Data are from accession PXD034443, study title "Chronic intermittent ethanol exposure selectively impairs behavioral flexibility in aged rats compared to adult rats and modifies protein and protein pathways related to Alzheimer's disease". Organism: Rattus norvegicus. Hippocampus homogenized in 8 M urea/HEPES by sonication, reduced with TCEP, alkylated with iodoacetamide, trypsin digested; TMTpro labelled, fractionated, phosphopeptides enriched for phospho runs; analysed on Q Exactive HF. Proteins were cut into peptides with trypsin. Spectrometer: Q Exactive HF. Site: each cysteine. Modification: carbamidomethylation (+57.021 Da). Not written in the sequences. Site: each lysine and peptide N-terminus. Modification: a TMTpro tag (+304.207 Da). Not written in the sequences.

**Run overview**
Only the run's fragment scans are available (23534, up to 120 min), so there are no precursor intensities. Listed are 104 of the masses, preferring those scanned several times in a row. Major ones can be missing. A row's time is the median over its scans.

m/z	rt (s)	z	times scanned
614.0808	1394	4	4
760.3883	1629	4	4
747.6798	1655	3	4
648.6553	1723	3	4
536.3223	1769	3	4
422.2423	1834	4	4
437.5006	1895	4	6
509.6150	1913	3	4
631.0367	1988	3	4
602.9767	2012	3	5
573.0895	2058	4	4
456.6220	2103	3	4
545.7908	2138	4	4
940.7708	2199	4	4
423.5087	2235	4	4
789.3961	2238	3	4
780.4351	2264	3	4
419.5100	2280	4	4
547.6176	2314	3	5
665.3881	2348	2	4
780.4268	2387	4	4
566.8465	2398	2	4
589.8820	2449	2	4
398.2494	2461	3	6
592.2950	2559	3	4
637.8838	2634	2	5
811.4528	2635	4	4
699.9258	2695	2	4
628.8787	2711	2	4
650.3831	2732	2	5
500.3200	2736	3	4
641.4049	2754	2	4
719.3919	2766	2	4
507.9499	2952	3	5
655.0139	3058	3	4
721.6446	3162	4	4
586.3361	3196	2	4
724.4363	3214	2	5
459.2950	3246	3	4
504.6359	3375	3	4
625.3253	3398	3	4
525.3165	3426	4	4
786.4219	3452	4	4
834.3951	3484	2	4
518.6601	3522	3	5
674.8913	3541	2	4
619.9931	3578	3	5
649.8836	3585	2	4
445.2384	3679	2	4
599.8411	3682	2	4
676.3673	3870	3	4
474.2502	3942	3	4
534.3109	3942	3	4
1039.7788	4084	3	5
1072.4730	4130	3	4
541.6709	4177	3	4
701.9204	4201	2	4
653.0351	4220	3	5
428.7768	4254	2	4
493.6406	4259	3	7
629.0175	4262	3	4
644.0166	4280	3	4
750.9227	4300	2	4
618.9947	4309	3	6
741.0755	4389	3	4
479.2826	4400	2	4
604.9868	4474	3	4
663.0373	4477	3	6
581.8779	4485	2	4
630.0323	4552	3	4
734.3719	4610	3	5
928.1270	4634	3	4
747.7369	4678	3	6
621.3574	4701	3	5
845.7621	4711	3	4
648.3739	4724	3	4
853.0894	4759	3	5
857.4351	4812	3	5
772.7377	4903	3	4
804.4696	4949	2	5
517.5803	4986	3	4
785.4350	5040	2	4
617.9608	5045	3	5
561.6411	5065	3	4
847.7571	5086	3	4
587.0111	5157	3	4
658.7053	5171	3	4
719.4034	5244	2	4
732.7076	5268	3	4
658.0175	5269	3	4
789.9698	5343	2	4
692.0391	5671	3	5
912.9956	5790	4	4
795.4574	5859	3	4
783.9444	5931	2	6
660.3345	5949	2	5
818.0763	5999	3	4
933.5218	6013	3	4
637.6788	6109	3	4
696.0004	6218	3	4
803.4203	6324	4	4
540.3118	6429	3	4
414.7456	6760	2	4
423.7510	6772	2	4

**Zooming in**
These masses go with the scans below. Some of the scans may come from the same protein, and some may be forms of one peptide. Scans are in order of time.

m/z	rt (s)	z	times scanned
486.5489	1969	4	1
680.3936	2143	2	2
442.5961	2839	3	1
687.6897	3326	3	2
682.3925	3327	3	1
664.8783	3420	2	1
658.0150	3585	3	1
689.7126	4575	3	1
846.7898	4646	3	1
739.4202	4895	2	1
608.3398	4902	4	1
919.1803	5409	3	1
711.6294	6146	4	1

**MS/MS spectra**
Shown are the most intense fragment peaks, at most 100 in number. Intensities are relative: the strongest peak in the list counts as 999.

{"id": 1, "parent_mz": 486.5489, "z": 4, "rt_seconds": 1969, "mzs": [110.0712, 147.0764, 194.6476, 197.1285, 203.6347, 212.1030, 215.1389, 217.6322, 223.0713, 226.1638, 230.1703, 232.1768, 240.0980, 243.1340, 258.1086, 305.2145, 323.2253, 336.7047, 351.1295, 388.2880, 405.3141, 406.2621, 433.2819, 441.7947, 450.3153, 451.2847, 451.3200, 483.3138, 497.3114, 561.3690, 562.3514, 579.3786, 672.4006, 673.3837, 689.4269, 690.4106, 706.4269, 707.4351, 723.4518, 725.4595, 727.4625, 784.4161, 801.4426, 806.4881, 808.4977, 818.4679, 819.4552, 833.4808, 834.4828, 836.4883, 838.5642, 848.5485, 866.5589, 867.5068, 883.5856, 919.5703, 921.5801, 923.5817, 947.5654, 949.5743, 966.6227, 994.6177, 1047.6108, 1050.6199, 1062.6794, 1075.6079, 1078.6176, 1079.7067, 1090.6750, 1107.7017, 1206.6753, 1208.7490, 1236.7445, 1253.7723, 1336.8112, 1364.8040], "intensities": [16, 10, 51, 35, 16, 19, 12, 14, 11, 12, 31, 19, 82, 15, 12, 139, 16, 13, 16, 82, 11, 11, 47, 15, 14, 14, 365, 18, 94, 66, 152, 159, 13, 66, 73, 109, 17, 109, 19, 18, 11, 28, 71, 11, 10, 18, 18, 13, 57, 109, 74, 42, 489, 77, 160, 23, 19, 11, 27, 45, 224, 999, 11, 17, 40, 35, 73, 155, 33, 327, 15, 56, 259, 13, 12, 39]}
Candidates:
* EKQIEQQK: near certain
Labelled peaks: 451.32 is y1; 226.16 is y1(2+); 579.38 is y2; 707.44 is y3; 866.56 is b2; 994.62 is b3; 1107.70 is b4; 1236.74 is b5; 1364.80 is b6; 561.37 is y2-18; 562.35 is y2-17; 689.43 is y3-18; 690.41 is y3-17; 818.47 is y4-18; 819.46 is y4-17; 848.55 is b2-18; 1090.68 is b4-17; 406.26 is a1; 838.56 is a2; 966.62 is a3; 1079.71 is a4; 1208.75 is a5; 1336.81 is a6; 215.14 is int IE-28; 240.10 is int EQ-18; 243.13 is int IE; 258.11 is int EQ; 305.21 is cleaved tag

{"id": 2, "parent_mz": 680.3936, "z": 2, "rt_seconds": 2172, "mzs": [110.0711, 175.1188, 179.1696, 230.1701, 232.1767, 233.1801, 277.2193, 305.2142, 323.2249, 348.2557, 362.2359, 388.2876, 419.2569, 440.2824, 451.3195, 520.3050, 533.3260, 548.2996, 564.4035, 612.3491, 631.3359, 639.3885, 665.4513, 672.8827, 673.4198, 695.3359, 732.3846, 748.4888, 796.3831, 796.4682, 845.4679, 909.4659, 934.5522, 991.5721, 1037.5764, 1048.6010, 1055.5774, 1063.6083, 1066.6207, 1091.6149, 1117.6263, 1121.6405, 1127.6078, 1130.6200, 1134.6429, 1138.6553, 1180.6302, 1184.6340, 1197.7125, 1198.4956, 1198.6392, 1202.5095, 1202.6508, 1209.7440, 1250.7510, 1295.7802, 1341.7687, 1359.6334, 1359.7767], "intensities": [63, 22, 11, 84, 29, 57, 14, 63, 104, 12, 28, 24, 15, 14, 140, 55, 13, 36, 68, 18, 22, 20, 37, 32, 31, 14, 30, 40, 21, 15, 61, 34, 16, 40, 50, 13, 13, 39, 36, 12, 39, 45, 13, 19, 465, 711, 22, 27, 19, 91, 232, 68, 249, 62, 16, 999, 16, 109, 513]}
Candidates:
* GGEM(ox)TLK: very likely
Labelled peaks: 451.32 is y1; 564.40 is y2; 665.45 is y3; 362.24 is b1; 419.26 is b2; 548.30 is b3; 695.34 is b4; 796.38 is b5; 909.47 is b6; 748.49 is y4-64; 934.55 is y6-64; 631.34 is b4-64; 732.38 is b5-64; 845.47 is b6-64; 520.31 is a3; 1359.78 is precursor; 305.21 is cleaved tag

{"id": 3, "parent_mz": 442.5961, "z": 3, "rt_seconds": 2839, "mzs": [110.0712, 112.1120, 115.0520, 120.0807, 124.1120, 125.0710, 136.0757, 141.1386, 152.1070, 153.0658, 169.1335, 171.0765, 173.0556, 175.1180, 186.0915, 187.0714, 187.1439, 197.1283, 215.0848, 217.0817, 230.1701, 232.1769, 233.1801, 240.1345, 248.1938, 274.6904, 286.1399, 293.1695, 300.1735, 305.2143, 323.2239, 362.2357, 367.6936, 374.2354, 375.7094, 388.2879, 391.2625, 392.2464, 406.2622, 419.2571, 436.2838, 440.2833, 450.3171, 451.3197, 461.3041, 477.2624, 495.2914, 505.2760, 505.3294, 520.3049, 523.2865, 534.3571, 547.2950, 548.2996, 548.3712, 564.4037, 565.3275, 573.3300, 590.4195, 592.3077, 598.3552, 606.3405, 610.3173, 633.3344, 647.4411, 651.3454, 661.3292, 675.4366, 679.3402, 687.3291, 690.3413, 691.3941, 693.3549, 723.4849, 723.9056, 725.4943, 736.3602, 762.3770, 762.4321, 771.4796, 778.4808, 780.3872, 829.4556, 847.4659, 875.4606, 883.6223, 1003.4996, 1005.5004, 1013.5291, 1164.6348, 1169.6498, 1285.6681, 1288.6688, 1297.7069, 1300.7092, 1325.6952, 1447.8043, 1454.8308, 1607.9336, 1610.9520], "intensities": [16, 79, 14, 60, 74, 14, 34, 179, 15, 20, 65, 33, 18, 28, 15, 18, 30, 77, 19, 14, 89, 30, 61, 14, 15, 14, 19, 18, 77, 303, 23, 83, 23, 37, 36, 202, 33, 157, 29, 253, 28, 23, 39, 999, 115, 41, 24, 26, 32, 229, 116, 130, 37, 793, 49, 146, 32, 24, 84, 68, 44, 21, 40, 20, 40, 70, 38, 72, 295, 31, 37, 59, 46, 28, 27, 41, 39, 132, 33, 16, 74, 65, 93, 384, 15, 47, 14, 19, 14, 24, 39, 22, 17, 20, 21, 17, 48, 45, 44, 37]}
Against scan 2, the neutral mass is about 34.01 Da lighter. The peaks in common include scan 2's b1, b2, b3, y1 and y2. Moved by the same mass: that scan's b5 to 762.38, b6 to 875.46.
Candidates:
* GGEMT(-h2o)LK: very likely
Labelled peaks: 451.32 is y1; 564.40 is y2; 647.44 is y3; 778.48 is y4; 362.24 is b1; 419.26 is b2; 548.30 is b3; 679.34 is b4; 762.38 is b5; 875.46 is b6; 661.33 is b4-18; 391.26 is a2; 520.30 is a3; 651.35 is a4; 847.47 is a6; 169.13 is int T(-h2o)L-28; 187.07 is int GE; 197.13 is int T(-h2o)L; 215.08 is int MT(-h2o); 305.21 is cleaved tag

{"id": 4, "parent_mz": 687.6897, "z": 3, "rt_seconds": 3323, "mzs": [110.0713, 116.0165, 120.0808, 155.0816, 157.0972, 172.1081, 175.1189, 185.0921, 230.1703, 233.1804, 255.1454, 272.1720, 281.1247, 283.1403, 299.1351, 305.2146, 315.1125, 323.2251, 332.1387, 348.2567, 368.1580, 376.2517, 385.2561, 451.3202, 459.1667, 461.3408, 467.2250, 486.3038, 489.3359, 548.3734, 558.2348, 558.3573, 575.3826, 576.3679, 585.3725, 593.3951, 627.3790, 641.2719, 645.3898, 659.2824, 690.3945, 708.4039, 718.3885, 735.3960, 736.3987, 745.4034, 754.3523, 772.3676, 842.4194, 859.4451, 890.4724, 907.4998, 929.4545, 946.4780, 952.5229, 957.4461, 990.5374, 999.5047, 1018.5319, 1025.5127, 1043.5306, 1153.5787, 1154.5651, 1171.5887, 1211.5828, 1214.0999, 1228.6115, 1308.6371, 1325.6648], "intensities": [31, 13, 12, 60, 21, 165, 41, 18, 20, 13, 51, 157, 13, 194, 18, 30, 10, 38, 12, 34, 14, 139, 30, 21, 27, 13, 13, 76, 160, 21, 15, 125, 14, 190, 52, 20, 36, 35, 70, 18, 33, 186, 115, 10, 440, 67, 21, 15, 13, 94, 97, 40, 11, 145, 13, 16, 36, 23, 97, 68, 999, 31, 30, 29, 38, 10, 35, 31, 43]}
Candidates:
* ALSCPGQPSNCVTIPR: near certain
Labelled peaks: 175.12 is y1; 272.17 is y2; 385.26 is y3; 486.30 is y4; 585.37 is y5; 745.40 is y6; 859.45 is y7; 946.48 is y8; 1043.53 is y9; 1171.59 is y10; 1228.61 is y11; 1325.66 is y12; 376.25 is b1; 489.34 is b2; 576.37 is b3; 736.40 is b4; 890.47 is b6; 1018.53 is b7; 255.15 is y2-17; 842.42 is y7-17; 929.45 is y8-17; 1025.51 is y9-18; 1153.58 is y10-18; 1154.57 is y10-17; 1211.58 is y11-17; 1308.64 is y12-17; 558.36 is b3-18; 718.39 is b4-18; 348.26 is a1; 461.34 is a2; 548.37 is a3; 708.40 is a4; 990.54 is a7; 155.08 is int PG; 157.10 is int PS-28; 185.09 is int PS; 281.12 is int PSN-18; 283.14 is int PGQ; 299.14 is int PSN; 315.11 is int CPG; 459.17 is int PSNC; 467.23 is int PGQPS; 558.23 is int PSNCV; 659.28 is int PSNCVT; 305.21 is cleaved tag

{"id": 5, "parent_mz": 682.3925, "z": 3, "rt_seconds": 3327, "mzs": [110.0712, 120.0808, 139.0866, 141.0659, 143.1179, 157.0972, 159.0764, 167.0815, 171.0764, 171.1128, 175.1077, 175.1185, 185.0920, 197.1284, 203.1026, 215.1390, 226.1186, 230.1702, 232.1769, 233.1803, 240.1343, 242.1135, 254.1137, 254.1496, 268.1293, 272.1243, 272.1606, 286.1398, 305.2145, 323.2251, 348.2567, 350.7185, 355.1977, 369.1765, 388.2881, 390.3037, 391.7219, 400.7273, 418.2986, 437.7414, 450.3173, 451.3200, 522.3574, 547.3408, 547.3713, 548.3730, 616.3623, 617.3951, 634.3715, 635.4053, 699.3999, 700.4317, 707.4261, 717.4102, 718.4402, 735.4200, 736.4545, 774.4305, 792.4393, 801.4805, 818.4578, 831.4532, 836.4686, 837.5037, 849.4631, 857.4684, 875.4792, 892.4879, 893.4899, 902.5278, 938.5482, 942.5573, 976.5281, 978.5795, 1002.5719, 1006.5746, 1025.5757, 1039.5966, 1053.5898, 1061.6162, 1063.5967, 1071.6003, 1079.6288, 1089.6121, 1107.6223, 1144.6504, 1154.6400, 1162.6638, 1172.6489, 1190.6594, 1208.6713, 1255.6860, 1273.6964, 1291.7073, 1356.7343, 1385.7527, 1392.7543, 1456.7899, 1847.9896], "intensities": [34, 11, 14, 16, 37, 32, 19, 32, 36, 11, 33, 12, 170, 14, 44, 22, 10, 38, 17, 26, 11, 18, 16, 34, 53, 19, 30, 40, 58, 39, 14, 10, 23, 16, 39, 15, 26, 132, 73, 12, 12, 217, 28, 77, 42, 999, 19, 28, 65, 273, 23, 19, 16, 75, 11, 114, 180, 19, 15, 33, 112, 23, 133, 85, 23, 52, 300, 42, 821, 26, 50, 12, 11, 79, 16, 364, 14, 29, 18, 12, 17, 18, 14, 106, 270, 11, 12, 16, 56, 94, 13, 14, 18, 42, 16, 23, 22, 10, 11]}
Candidates:
* IESTTGITTTTSPK: near certain
Labelled peaks: 451.32 is y1; 548.37 is y2; 635.41 is y3; 736.45 is y4; 837.50 is y5; 938.55 is y6; 1039.60 is y7; 418.30 is b1; 547.34 is b2; 634.37 is b3; 735.42 is b4; 836.47 is b5; 893.49 is b6; 1006.57 is b7; 1107.62 is b8; 1208.67 is b9; 617.40 is y3-18; 718.44 is y4-18; 616.36 is b3-18; 717.41 is b4-18; 818.46 is b5-18; 875.48 is b6-18; 1089.61 is b8-18; 1190.66 is b9-18; 1291.71 is b10-18; 1392.75 is b11-18; 390.30 is a1; 707.43 is a4; 978.58 is a7; 1079.63 is a8; 141.07 is int TG-18; 143.12 is int GI-28; 157.10 is int SP-28; 159.08 is int TG; 167.08 is int SP-18; 171.11 is int GI; 175.11 is int TT-28; 185.09 is int SP; 197.13 is int IT-18; 203.10 is int TT; 215.14 is int IT; 254.15 is int TGI-18; 268.13 is int TSP-18; 272.16 is int TGI; 286.14 is int TSP; 305.21 is cleaved tag

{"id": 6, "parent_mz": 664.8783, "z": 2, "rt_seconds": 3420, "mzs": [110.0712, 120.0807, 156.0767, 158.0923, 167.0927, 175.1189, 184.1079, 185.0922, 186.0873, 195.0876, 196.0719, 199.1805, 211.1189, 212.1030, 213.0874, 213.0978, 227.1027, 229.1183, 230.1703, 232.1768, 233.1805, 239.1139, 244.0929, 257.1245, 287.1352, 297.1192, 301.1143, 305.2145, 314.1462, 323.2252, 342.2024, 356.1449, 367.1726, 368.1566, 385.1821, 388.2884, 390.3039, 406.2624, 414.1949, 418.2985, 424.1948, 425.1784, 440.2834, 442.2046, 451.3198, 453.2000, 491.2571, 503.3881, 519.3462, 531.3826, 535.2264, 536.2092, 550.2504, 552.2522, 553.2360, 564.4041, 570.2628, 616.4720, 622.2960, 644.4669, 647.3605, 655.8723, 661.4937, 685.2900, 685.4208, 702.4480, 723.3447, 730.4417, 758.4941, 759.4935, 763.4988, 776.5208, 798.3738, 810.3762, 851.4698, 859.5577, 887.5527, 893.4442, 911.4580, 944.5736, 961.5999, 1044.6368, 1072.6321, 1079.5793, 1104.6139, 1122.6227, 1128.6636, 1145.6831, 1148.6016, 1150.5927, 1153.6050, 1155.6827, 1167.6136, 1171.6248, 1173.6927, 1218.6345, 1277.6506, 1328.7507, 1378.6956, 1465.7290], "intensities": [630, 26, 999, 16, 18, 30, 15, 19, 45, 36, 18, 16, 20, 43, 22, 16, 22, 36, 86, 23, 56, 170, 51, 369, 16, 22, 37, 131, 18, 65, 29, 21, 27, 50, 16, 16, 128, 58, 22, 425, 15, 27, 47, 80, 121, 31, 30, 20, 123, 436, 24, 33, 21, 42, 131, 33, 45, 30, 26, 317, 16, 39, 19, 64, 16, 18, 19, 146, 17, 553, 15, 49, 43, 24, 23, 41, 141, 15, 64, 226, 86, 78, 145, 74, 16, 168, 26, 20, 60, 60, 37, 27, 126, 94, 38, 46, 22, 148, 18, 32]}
Candidates:
* ILLDQGQTH: near certain
Labelled peaks: 156.08 is y1; 257.12 is y2; 385.18 is y3; 442.20 is y4; 570.26 is y5; 685.29 is y6; 798.37 is y7; 911.46 is y8; 418.30 is b1; 531.38 is b2; 644.47 is b3; 759.49 is b4; 887.55 is b5; 944.57 is b6; 1072.63 is b7; 239.11 is y2-18; 367.17 is y3-18; 368.16 is y3-17; 424.19 is y4-18; 425.18 is y4-17; 552.25 is y5-18; 553.24 is y5-17; 893.44 is y8-18; 390.30 is a1; 503.39 is a2; 616.47 is a3; 859.56 is a5; 1044.64 is a7; 655.87 is precursor-18(2+); 1328.75 is precursor; 158.09 is int QG-28; 186.09 is int QG; 229.12 is int LD; 244.09 is int DQ; 287.14 is int GQT; 301.11 is int DQG; 314.15 is int QGQ; 342.20 is int LLD; 414.19 is int LDQG; 110.07 is immonium H; 305.21 is cleaved tag

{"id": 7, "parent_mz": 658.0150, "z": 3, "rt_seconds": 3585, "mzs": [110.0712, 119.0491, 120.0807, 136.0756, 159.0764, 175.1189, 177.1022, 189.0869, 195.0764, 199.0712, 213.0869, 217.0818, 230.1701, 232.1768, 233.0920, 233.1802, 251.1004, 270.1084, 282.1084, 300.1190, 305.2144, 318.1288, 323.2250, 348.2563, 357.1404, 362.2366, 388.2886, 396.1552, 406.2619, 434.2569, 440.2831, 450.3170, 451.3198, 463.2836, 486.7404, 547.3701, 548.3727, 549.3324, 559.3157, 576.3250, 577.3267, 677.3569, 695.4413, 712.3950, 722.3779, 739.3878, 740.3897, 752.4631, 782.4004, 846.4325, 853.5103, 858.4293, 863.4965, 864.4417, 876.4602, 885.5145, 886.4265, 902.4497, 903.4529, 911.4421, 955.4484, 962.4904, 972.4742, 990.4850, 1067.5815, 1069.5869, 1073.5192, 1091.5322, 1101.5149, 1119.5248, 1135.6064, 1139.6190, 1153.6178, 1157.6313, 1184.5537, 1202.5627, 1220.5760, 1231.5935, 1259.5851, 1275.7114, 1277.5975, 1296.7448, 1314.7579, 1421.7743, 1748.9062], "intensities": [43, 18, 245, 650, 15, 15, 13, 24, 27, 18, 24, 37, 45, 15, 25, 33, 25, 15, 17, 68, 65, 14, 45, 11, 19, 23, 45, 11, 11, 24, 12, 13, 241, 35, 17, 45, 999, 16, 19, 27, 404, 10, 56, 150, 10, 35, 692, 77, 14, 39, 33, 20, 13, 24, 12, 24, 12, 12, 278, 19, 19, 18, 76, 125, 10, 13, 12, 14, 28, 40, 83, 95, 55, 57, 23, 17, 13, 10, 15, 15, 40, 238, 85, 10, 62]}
Candidates:
* GTNYYSETGFPK: near certain
Labelled peaks: 451.32 is y1; 548.37 is y2; 695.44 is y3; 752.46 is y4; 853.51 is y5; 1069.59 is y7; 362.24 is b1; 463.28 is b2; 577.33 is b3; 740.39 is b4; 903.45 is b5; 990.49 is b6; 1119.52 is b7; 1220.58 is b8; 1277.60 is b9; 559.32 is b3-18; 722.38 is b4-18; 886.43 is b5-17; 972.47 is b6-18; 1101.51 is b7-18; 1202.56 is b8-18; 1259.59 is b9-18; 549.33 is a3; 712.40 is a4; 962.49 is a6; 1091.53 is a7; 159.08 is int TG; 189.09 is int SE-28; 199.07 is int SE-18; 217.08 is int SE; 233.09 is int YS-18; 251.10 is int YS; 300.12 is int SET-18; 318.13 is int SET; 120.08 is immonium F; 136.08 is immonium Y; 305.21 is cleaved tag

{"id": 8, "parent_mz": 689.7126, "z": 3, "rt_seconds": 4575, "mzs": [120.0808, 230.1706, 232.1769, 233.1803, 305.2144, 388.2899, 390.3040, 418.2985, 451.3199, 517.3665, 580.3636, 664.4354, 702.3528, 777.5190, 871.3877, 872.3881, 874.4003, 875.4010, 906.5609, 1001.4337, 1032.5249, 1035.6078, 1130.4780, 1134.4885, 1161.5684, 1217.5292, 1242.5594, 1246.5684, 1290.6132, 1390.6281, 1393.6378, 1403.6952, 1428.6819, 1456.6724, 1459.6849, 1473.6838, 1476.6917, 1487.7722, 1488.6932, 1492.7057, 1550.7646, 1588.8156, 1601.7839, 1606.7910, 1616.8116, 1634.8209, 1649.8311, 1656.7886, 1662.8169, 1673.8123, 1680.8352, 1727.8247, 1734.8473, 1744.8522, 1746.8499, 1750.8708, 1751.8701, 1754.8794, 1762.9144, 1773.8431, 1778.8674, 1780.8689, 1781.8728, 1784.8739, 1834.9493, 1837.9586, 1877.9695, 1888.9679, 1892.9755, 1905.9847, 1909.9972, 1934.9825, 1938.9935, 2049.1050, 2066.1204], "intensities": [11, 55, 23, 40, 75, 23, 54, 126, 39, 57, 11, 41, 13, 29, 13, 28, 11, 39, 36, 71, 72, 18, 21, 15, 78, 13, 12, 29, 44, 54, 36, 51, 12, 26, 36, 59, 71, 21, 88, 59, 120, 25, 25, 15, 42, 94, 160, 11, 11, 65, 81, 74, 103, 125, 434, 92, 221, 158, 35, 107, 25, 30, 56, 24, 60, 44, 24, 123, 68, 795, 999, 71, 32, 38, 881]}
Candidates: not identified

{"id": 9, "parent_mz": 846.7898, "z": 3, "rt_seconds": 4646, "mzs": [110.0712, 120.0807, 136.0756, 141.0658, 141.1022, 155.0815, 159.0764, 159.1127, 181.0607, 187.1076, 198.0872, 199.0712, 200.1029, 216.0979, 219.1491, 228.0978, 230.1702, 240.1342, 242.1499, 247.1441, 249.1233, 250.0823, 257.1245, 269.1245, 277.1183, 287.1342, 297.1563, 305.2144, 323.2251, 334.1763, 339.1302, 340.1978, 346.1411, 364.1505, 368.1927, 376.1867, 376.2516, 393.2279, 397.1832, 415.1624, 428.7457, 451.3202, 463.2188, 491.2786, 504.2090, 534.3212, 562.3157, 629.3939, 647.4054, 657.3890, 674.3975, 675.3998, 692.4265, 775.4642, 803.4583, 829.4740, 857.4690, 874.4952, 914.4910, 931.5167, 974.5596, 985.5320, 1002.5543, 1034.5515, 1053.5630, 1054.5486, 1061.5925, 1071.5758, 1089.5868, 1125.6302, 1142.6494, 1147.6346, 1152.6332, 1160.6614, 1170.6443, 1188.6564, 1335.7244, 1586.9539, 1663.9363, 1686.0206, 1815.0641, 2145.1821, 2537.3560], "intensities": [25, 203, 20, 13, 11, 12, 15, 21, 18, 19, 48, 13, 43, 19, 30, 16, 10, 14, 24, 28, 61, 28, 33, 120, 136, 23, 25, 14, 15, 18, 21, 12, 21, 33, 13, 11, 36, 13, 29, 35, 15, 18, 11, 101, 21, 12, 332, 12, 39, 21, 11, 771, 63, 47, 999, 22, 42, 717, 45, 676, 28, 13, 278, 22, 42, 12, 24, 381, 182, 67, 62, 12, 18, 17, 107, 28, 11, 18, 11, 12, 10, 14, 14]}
Candidates:
* LLEMENIMHTQNSEIK: very likely
Labelled peaks: 451.32 is y1; 562.32 is y7(2+); 1034.55 is b6; 1147.63 is b7; 110.07 is immonium H; 305.21 is cleaved tag

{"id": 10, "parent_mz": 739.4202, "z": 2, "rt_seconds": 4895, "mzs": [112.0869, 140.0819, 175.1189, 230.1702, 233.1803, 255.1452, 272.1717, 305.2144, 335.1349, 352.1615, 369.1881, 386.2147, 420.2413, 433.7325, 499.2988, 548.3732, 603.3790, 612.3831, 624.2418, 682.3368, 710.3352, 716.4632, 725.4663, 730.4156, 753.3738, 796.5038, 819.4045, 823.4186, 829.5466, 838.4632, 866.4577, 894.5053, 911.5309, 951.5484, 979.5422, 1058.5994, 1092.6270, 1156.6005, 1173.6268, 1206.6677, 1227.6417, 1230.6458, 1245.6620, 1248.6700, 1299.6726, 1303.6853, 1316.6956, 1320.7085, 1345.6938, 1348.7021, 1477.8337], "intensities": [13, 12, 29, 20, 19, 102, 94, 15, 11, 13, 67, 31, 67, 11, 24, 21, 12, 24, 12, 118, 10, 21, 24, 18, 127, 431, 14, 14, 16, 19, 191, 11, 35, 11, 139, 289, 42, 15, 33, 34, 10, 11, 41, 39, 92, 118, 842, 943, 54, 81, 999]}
Candidates:
* DFDALLINPR: near certain
Labelled peaks: 175.12 is y1; 272.17 is y2; 386.21 is y3; 499.30 is y4; 612.38 is y5; 725.47 is y6; 796.50 is y7; 911.53 is y8; 1058.60 is y9; 420.24 is b1; 682.34 is b3; 753.37 is b4; 866.46 is b5; 979.54 is b6; 1092.63 is b7; 1206.67 is b8; 255.15 is y2-17; 369.19 is y3-17; 894.51 is y8-17; 838.46 is a5; 951.55 is a6; 730.42 is precursor-18(2+); 1477.83 is precursor; 112.09 is immonium R-17; 305.21 is cleaved tag

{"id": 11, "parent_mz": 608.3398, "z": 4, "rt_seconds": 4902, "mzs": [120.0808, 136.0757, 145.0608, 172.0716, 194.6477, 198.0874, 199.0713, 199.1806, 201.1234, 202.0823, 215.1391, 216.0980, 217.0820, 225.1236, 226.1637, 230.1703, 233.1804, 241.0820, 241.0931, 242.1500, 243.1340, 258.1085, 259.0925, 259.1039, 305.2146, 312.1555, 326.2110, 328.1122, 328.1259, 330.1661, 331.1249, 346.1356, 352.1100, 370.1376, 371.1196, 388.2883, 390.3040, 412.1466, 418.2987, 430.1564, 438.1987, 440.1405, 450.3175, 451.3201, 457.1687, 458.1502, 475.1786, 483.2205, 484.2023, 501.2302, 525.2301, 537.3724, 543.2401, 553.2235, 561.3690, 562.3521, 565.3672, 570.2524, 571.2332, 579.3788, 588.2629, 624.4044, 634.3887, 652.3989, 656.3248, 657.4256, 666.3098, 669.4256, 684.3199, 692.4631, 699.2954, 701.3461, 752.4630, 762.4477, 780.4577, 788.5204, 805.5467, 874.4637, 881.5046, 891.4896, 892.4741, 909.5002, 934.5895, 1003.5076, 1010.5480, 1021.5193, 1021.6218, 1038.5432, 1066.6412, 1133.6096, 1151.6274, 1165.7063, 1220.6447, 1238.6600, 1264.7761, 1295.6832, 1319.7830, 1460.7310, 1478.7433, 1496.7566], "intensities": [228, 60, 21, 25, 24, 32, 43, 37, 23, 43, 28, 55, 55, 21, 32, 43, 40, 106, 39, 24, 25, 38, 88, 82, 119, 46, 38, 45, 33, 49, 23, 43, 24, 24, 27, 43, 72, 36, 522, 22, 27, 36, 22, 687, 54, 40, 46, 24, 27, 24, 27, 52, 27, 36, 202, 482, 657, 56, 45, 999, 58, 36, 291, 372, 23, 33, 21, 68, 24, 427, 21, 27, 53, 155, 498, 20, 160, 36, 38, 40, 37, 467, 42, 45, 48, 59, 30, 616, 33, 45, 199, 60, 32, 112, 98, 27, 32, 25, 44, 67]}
Candidates:
* LFSQEELSGNSELIQK: near certain
Labelled peaks: 451.32 is y1; 226.16 is y1(2+); 579.38 is y2; 692.46 is y3; 805.55 is y4; 934.59 is y5; 1021.62 is y6; 418.30 is b1; 565.37 is b2; 652.40 is b3; 780.46 is b4; 909.50 is b5; 1038.54 is b6; 1151.63 is b7; 1238.66 is b8; 1295.68 is b9; 1496.76 is b11; 561.37 is y2-18; 562.35 is y2-17; 788.52 is y4-17; 634.39 is b3-18; 762.45 is b4-18; 891.49 is b5-18; 892.47 is b5-17; 1021.52 is b6-17; 1133.61 is b7-18; 1220.64 is b8-18; 1478.74 is b11-18; 390.30 is a1; 537.37 is a2; 624.40 is a3; 752.46 is a4; 881.50 is a5; 1010.55 is a6; 145.06 is int SG; 172.07 is int GN; 198.09 is int SQ-18; 199.07 is int SE-18; 201.12 is int LS; 202.08 is int NS; 215.14 is int EL-28; 216.10 is int SQ; 217.08 is int SE; 225.12 is int EL-18; 241.08 is int EE-18; 241.09 is int SGN-18; 242.15 is int IQ; 243.13 is int EL; 258.11 is int QE; 259.09 is int EE; 259.10 is int SGN; 312.16 is int ELS-18; 330.17 is int ELS; 331.12 is int NSE; 346.14 is int SGNS; 120.08 is immonium F; 305.21 is cleaved tag

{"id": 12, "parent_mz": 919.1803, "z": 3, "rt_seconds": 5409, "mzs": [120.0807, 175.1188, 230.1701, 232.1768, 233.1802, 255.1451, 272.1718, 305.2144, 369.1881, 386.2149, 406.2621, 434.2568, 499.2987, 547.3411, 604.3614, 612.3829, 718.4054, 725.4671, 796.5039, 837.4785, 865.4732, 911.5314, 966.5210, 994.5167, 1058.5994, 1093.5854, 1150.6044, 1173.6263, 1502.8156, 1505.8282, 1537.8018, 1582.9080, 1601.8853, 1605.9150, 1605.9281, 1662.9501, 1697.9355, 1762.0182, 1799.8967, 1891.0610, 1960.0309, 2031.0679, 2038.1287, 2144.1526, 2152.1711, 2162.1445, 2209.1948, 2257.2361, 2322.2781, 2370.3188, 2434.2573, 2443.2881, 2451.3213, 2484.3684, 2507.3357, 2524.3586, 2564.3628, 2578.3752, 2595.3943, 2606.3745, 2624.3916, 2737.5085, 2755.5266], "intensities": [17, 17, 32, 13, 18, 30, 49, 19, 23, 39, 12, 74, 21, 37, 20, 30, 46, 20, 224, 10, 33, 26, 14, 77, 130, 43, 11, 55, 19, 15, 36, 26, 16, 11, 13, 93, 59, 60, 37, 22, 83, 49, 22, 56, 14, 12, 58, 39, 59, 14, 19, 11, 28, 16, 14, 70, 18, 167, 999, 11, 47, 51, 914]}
Against scan 10, the neutral mass is about 1277.69 Da heavier. Shared peaks include scan 10's y2, y3, y4, y5, y6, y7, y8 and y9. Shifted by that mass: that scan's b1 to 1697.94 (b10 here), b3 to 1960.03 (b12 here), b4 to 2031.07 (b13 here), b5 to 2144.15 (b14 here), b6 to 2257.24 (b15 here).
Candidates:
* EIGNFEVGKDFDALLINPR: near certain
Labelled peaks: 175.12 is y1; 272.17 is y2; 386.21 is y3; 499.30 is y4; 612.38 is y5; 725.47 is y6; 796.50 is y7; 911.53 is y8; 1058.60 is y9; 1173.63 is y10; 1605.93 is y11; 1662.95 is y12; 1762.02 is y13; 1891.06 is y14; 2038.13 is y15; 2152.17 is y16; 2209.19 is y17; 2322.28 is y18; 434.26 is b1; 547.34 is b2; 604.36 is b3; 718.41 is b4; 865.47 is b5; 994.52 is b6; 1093.59 is b7; 1150.60 is b8; 1582.91 is b9; 1697.94 is b10; 1960.03 is b12; 2031.07 is b13; 2144.15 is b14; 2257.24 is b15; 2370.32 is b16; 2484.37 is b17; 255.15 is y2-17; 369.19 is y3-17; 406.26 is a1; 837.48 is a5; 966.52 is a6; 2755.53 is precursor; 120.08 is immonium F; 305.21 is cleaved tag

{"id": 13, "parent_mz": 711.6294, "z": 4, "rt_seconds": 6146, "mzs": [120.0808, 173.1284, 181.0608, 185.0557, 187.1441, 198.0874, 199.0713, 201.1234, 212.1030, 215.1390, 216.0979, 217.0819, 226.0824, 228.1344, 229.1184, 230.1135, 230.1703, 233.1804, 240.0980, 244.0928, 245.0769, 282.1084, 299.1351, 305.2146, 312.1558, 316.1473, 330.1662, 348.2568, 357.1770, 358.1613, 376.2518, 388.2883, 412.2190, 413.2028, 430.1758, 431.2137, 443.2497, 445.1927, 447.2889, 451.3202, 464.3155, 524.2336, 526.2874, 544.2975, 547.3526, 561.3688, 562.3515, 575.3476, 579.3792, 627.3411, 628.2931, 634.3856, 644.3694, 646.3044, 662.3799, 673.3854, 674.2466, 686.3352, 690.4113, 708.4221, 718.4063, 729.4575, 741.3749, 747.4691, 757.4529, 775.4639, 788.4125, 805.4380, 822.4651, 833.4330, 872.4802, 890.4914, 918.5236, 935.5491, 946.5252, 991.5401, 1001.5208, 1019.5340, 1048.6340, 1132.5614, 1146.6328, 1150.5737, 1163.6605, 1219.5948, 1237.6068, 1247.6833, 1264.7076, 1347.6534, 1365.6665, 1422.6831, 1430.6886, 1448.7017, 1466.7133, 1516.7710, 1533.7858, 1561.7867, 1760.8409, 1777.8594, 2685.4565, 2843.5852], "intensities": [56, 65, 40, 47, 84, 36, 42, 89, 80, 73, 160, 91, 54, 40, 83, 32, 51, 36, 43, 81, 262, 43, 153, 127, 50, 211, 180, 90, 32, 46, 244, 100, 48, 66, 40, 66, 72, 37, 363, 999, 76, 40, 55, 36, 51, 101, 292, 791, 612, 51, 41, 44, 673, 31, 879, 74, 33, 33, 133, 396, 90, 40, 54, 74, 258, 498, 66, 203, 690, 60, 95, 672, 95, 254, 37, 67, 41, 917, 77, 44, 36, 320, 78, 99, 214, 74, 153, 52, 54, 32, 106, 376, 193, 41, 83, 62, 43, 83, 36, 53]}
Candidates:
* AAQSLDEMSQTITDLLNEQK: near certain
Labelled peaks: 451.32 is y1; 579.38 is y2; 708.42 is y3; 822.47 is y4; 935.55 is y5; 1048.63 is y6; 1163.66 is y7; 1264.71 is y8; 376.25 is b1; 447.29 is b2; 575.35 is b3; 662.38 is b4; 775.46 is b5; 890.49 is b6; 1019.53 is b7; 1150.57 is b8; 1237.61 is b9; 1365.67 is b10; 1466.71 is b11; 561.37 is y2-18; 562.35 is y2-17; 690.41 is y3-18; 805.44 is y4-17; 918.52 is y5-17; 1146.63 is y7-17; 1247.68 is y8-17; 644.37 is b4-18; 757.45 is b5-18; 872.48 is b6-18; 1001.52 is b7-18; 1132.56 is b8-18; 1219.59 is b9-18; 1347.65 is b10-18; 1448.70 is b11-18; 1561.79 is b12-18; 1777.86 is b14-18; 348.26 is a1; 547.35 is a3; 634.39 is a4; 747.47 is a5; 991.54 is a7; 173.13 is int SL-28; 187.14 is int TI-28; 198.09 is int QS-18; 199.07 is int TD-18; 201.12 is int SL; 212.10 is int QT-18; 215.14 is int TI; 216.10 is int QS; 217.08 is int TD; 226.08 is int NE-18; 228.13 is int LN; 229.12 is int LD; 230.11 is int QT; 244.09 is int NE; 245.08 is int DE; 312.16 is int ITD-18; 330.17 is int ITD; 357.18 is int LNE; 358.16 is int LDE; 431.21 is int TITD; 443.25 is int ITDL; 445.19 is int SLDE; 305.21 is cleaved tag

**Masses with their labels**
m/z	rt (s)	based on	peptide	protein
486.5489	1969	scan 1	EKQIEQQK	Atp6v1e1
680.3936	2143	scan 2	GGEM(ox)TLK	Ndrg2
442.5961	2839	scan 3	GGEMT(-h2o)LK	Ndrg2
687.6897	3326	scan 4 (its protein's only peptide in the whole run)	ALSCPGQPSNCVTIPR	Smad1 (rests on one peptide)
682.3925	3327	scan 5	IESTTGITTTTSPK	Rb1cc1
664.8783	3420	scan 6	ILLDQGQTH	Ndrg2
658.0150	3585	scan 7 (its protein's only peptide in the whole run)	GTNYYSETGFPK	Tspan6 (rests on one peptide)
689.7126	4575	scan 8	not assigned	-
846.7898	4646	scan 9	LLEMENIMHTQNSEIK	Rb1cc1
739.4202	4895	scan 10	DFDALLINPR	Gda
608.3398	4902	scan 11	LFSQEELSGNSELIQK	Ndrg2
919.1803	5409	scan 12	EIGNFEVGKDFDALLINPR	Gda
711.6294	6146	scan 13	AAQSLDEMSQTITDLLNEQK	Rb1cc1

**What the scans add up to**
- Scans 2, 3, 6 and 11: 3 peptides of Protein NDRG2 (Ndrg2, Q8VBU2). These scans cover residues 33-41, 201-216 and 248-254 of its 371 residues.
- Scans 5, 9 and 13: 3 peptides of RB1-inducible coiled-coil protein 1 (Rb1cc1, D3ZHK4). These scans cover residues 620-639, 655-668 and 933-948 of its 1588 residues.
- Scans 10 and 12: 2 peptides of Guanine deaminase (Gda, Q9WTT6). These scans cover residues 385-403 of its 454 residues.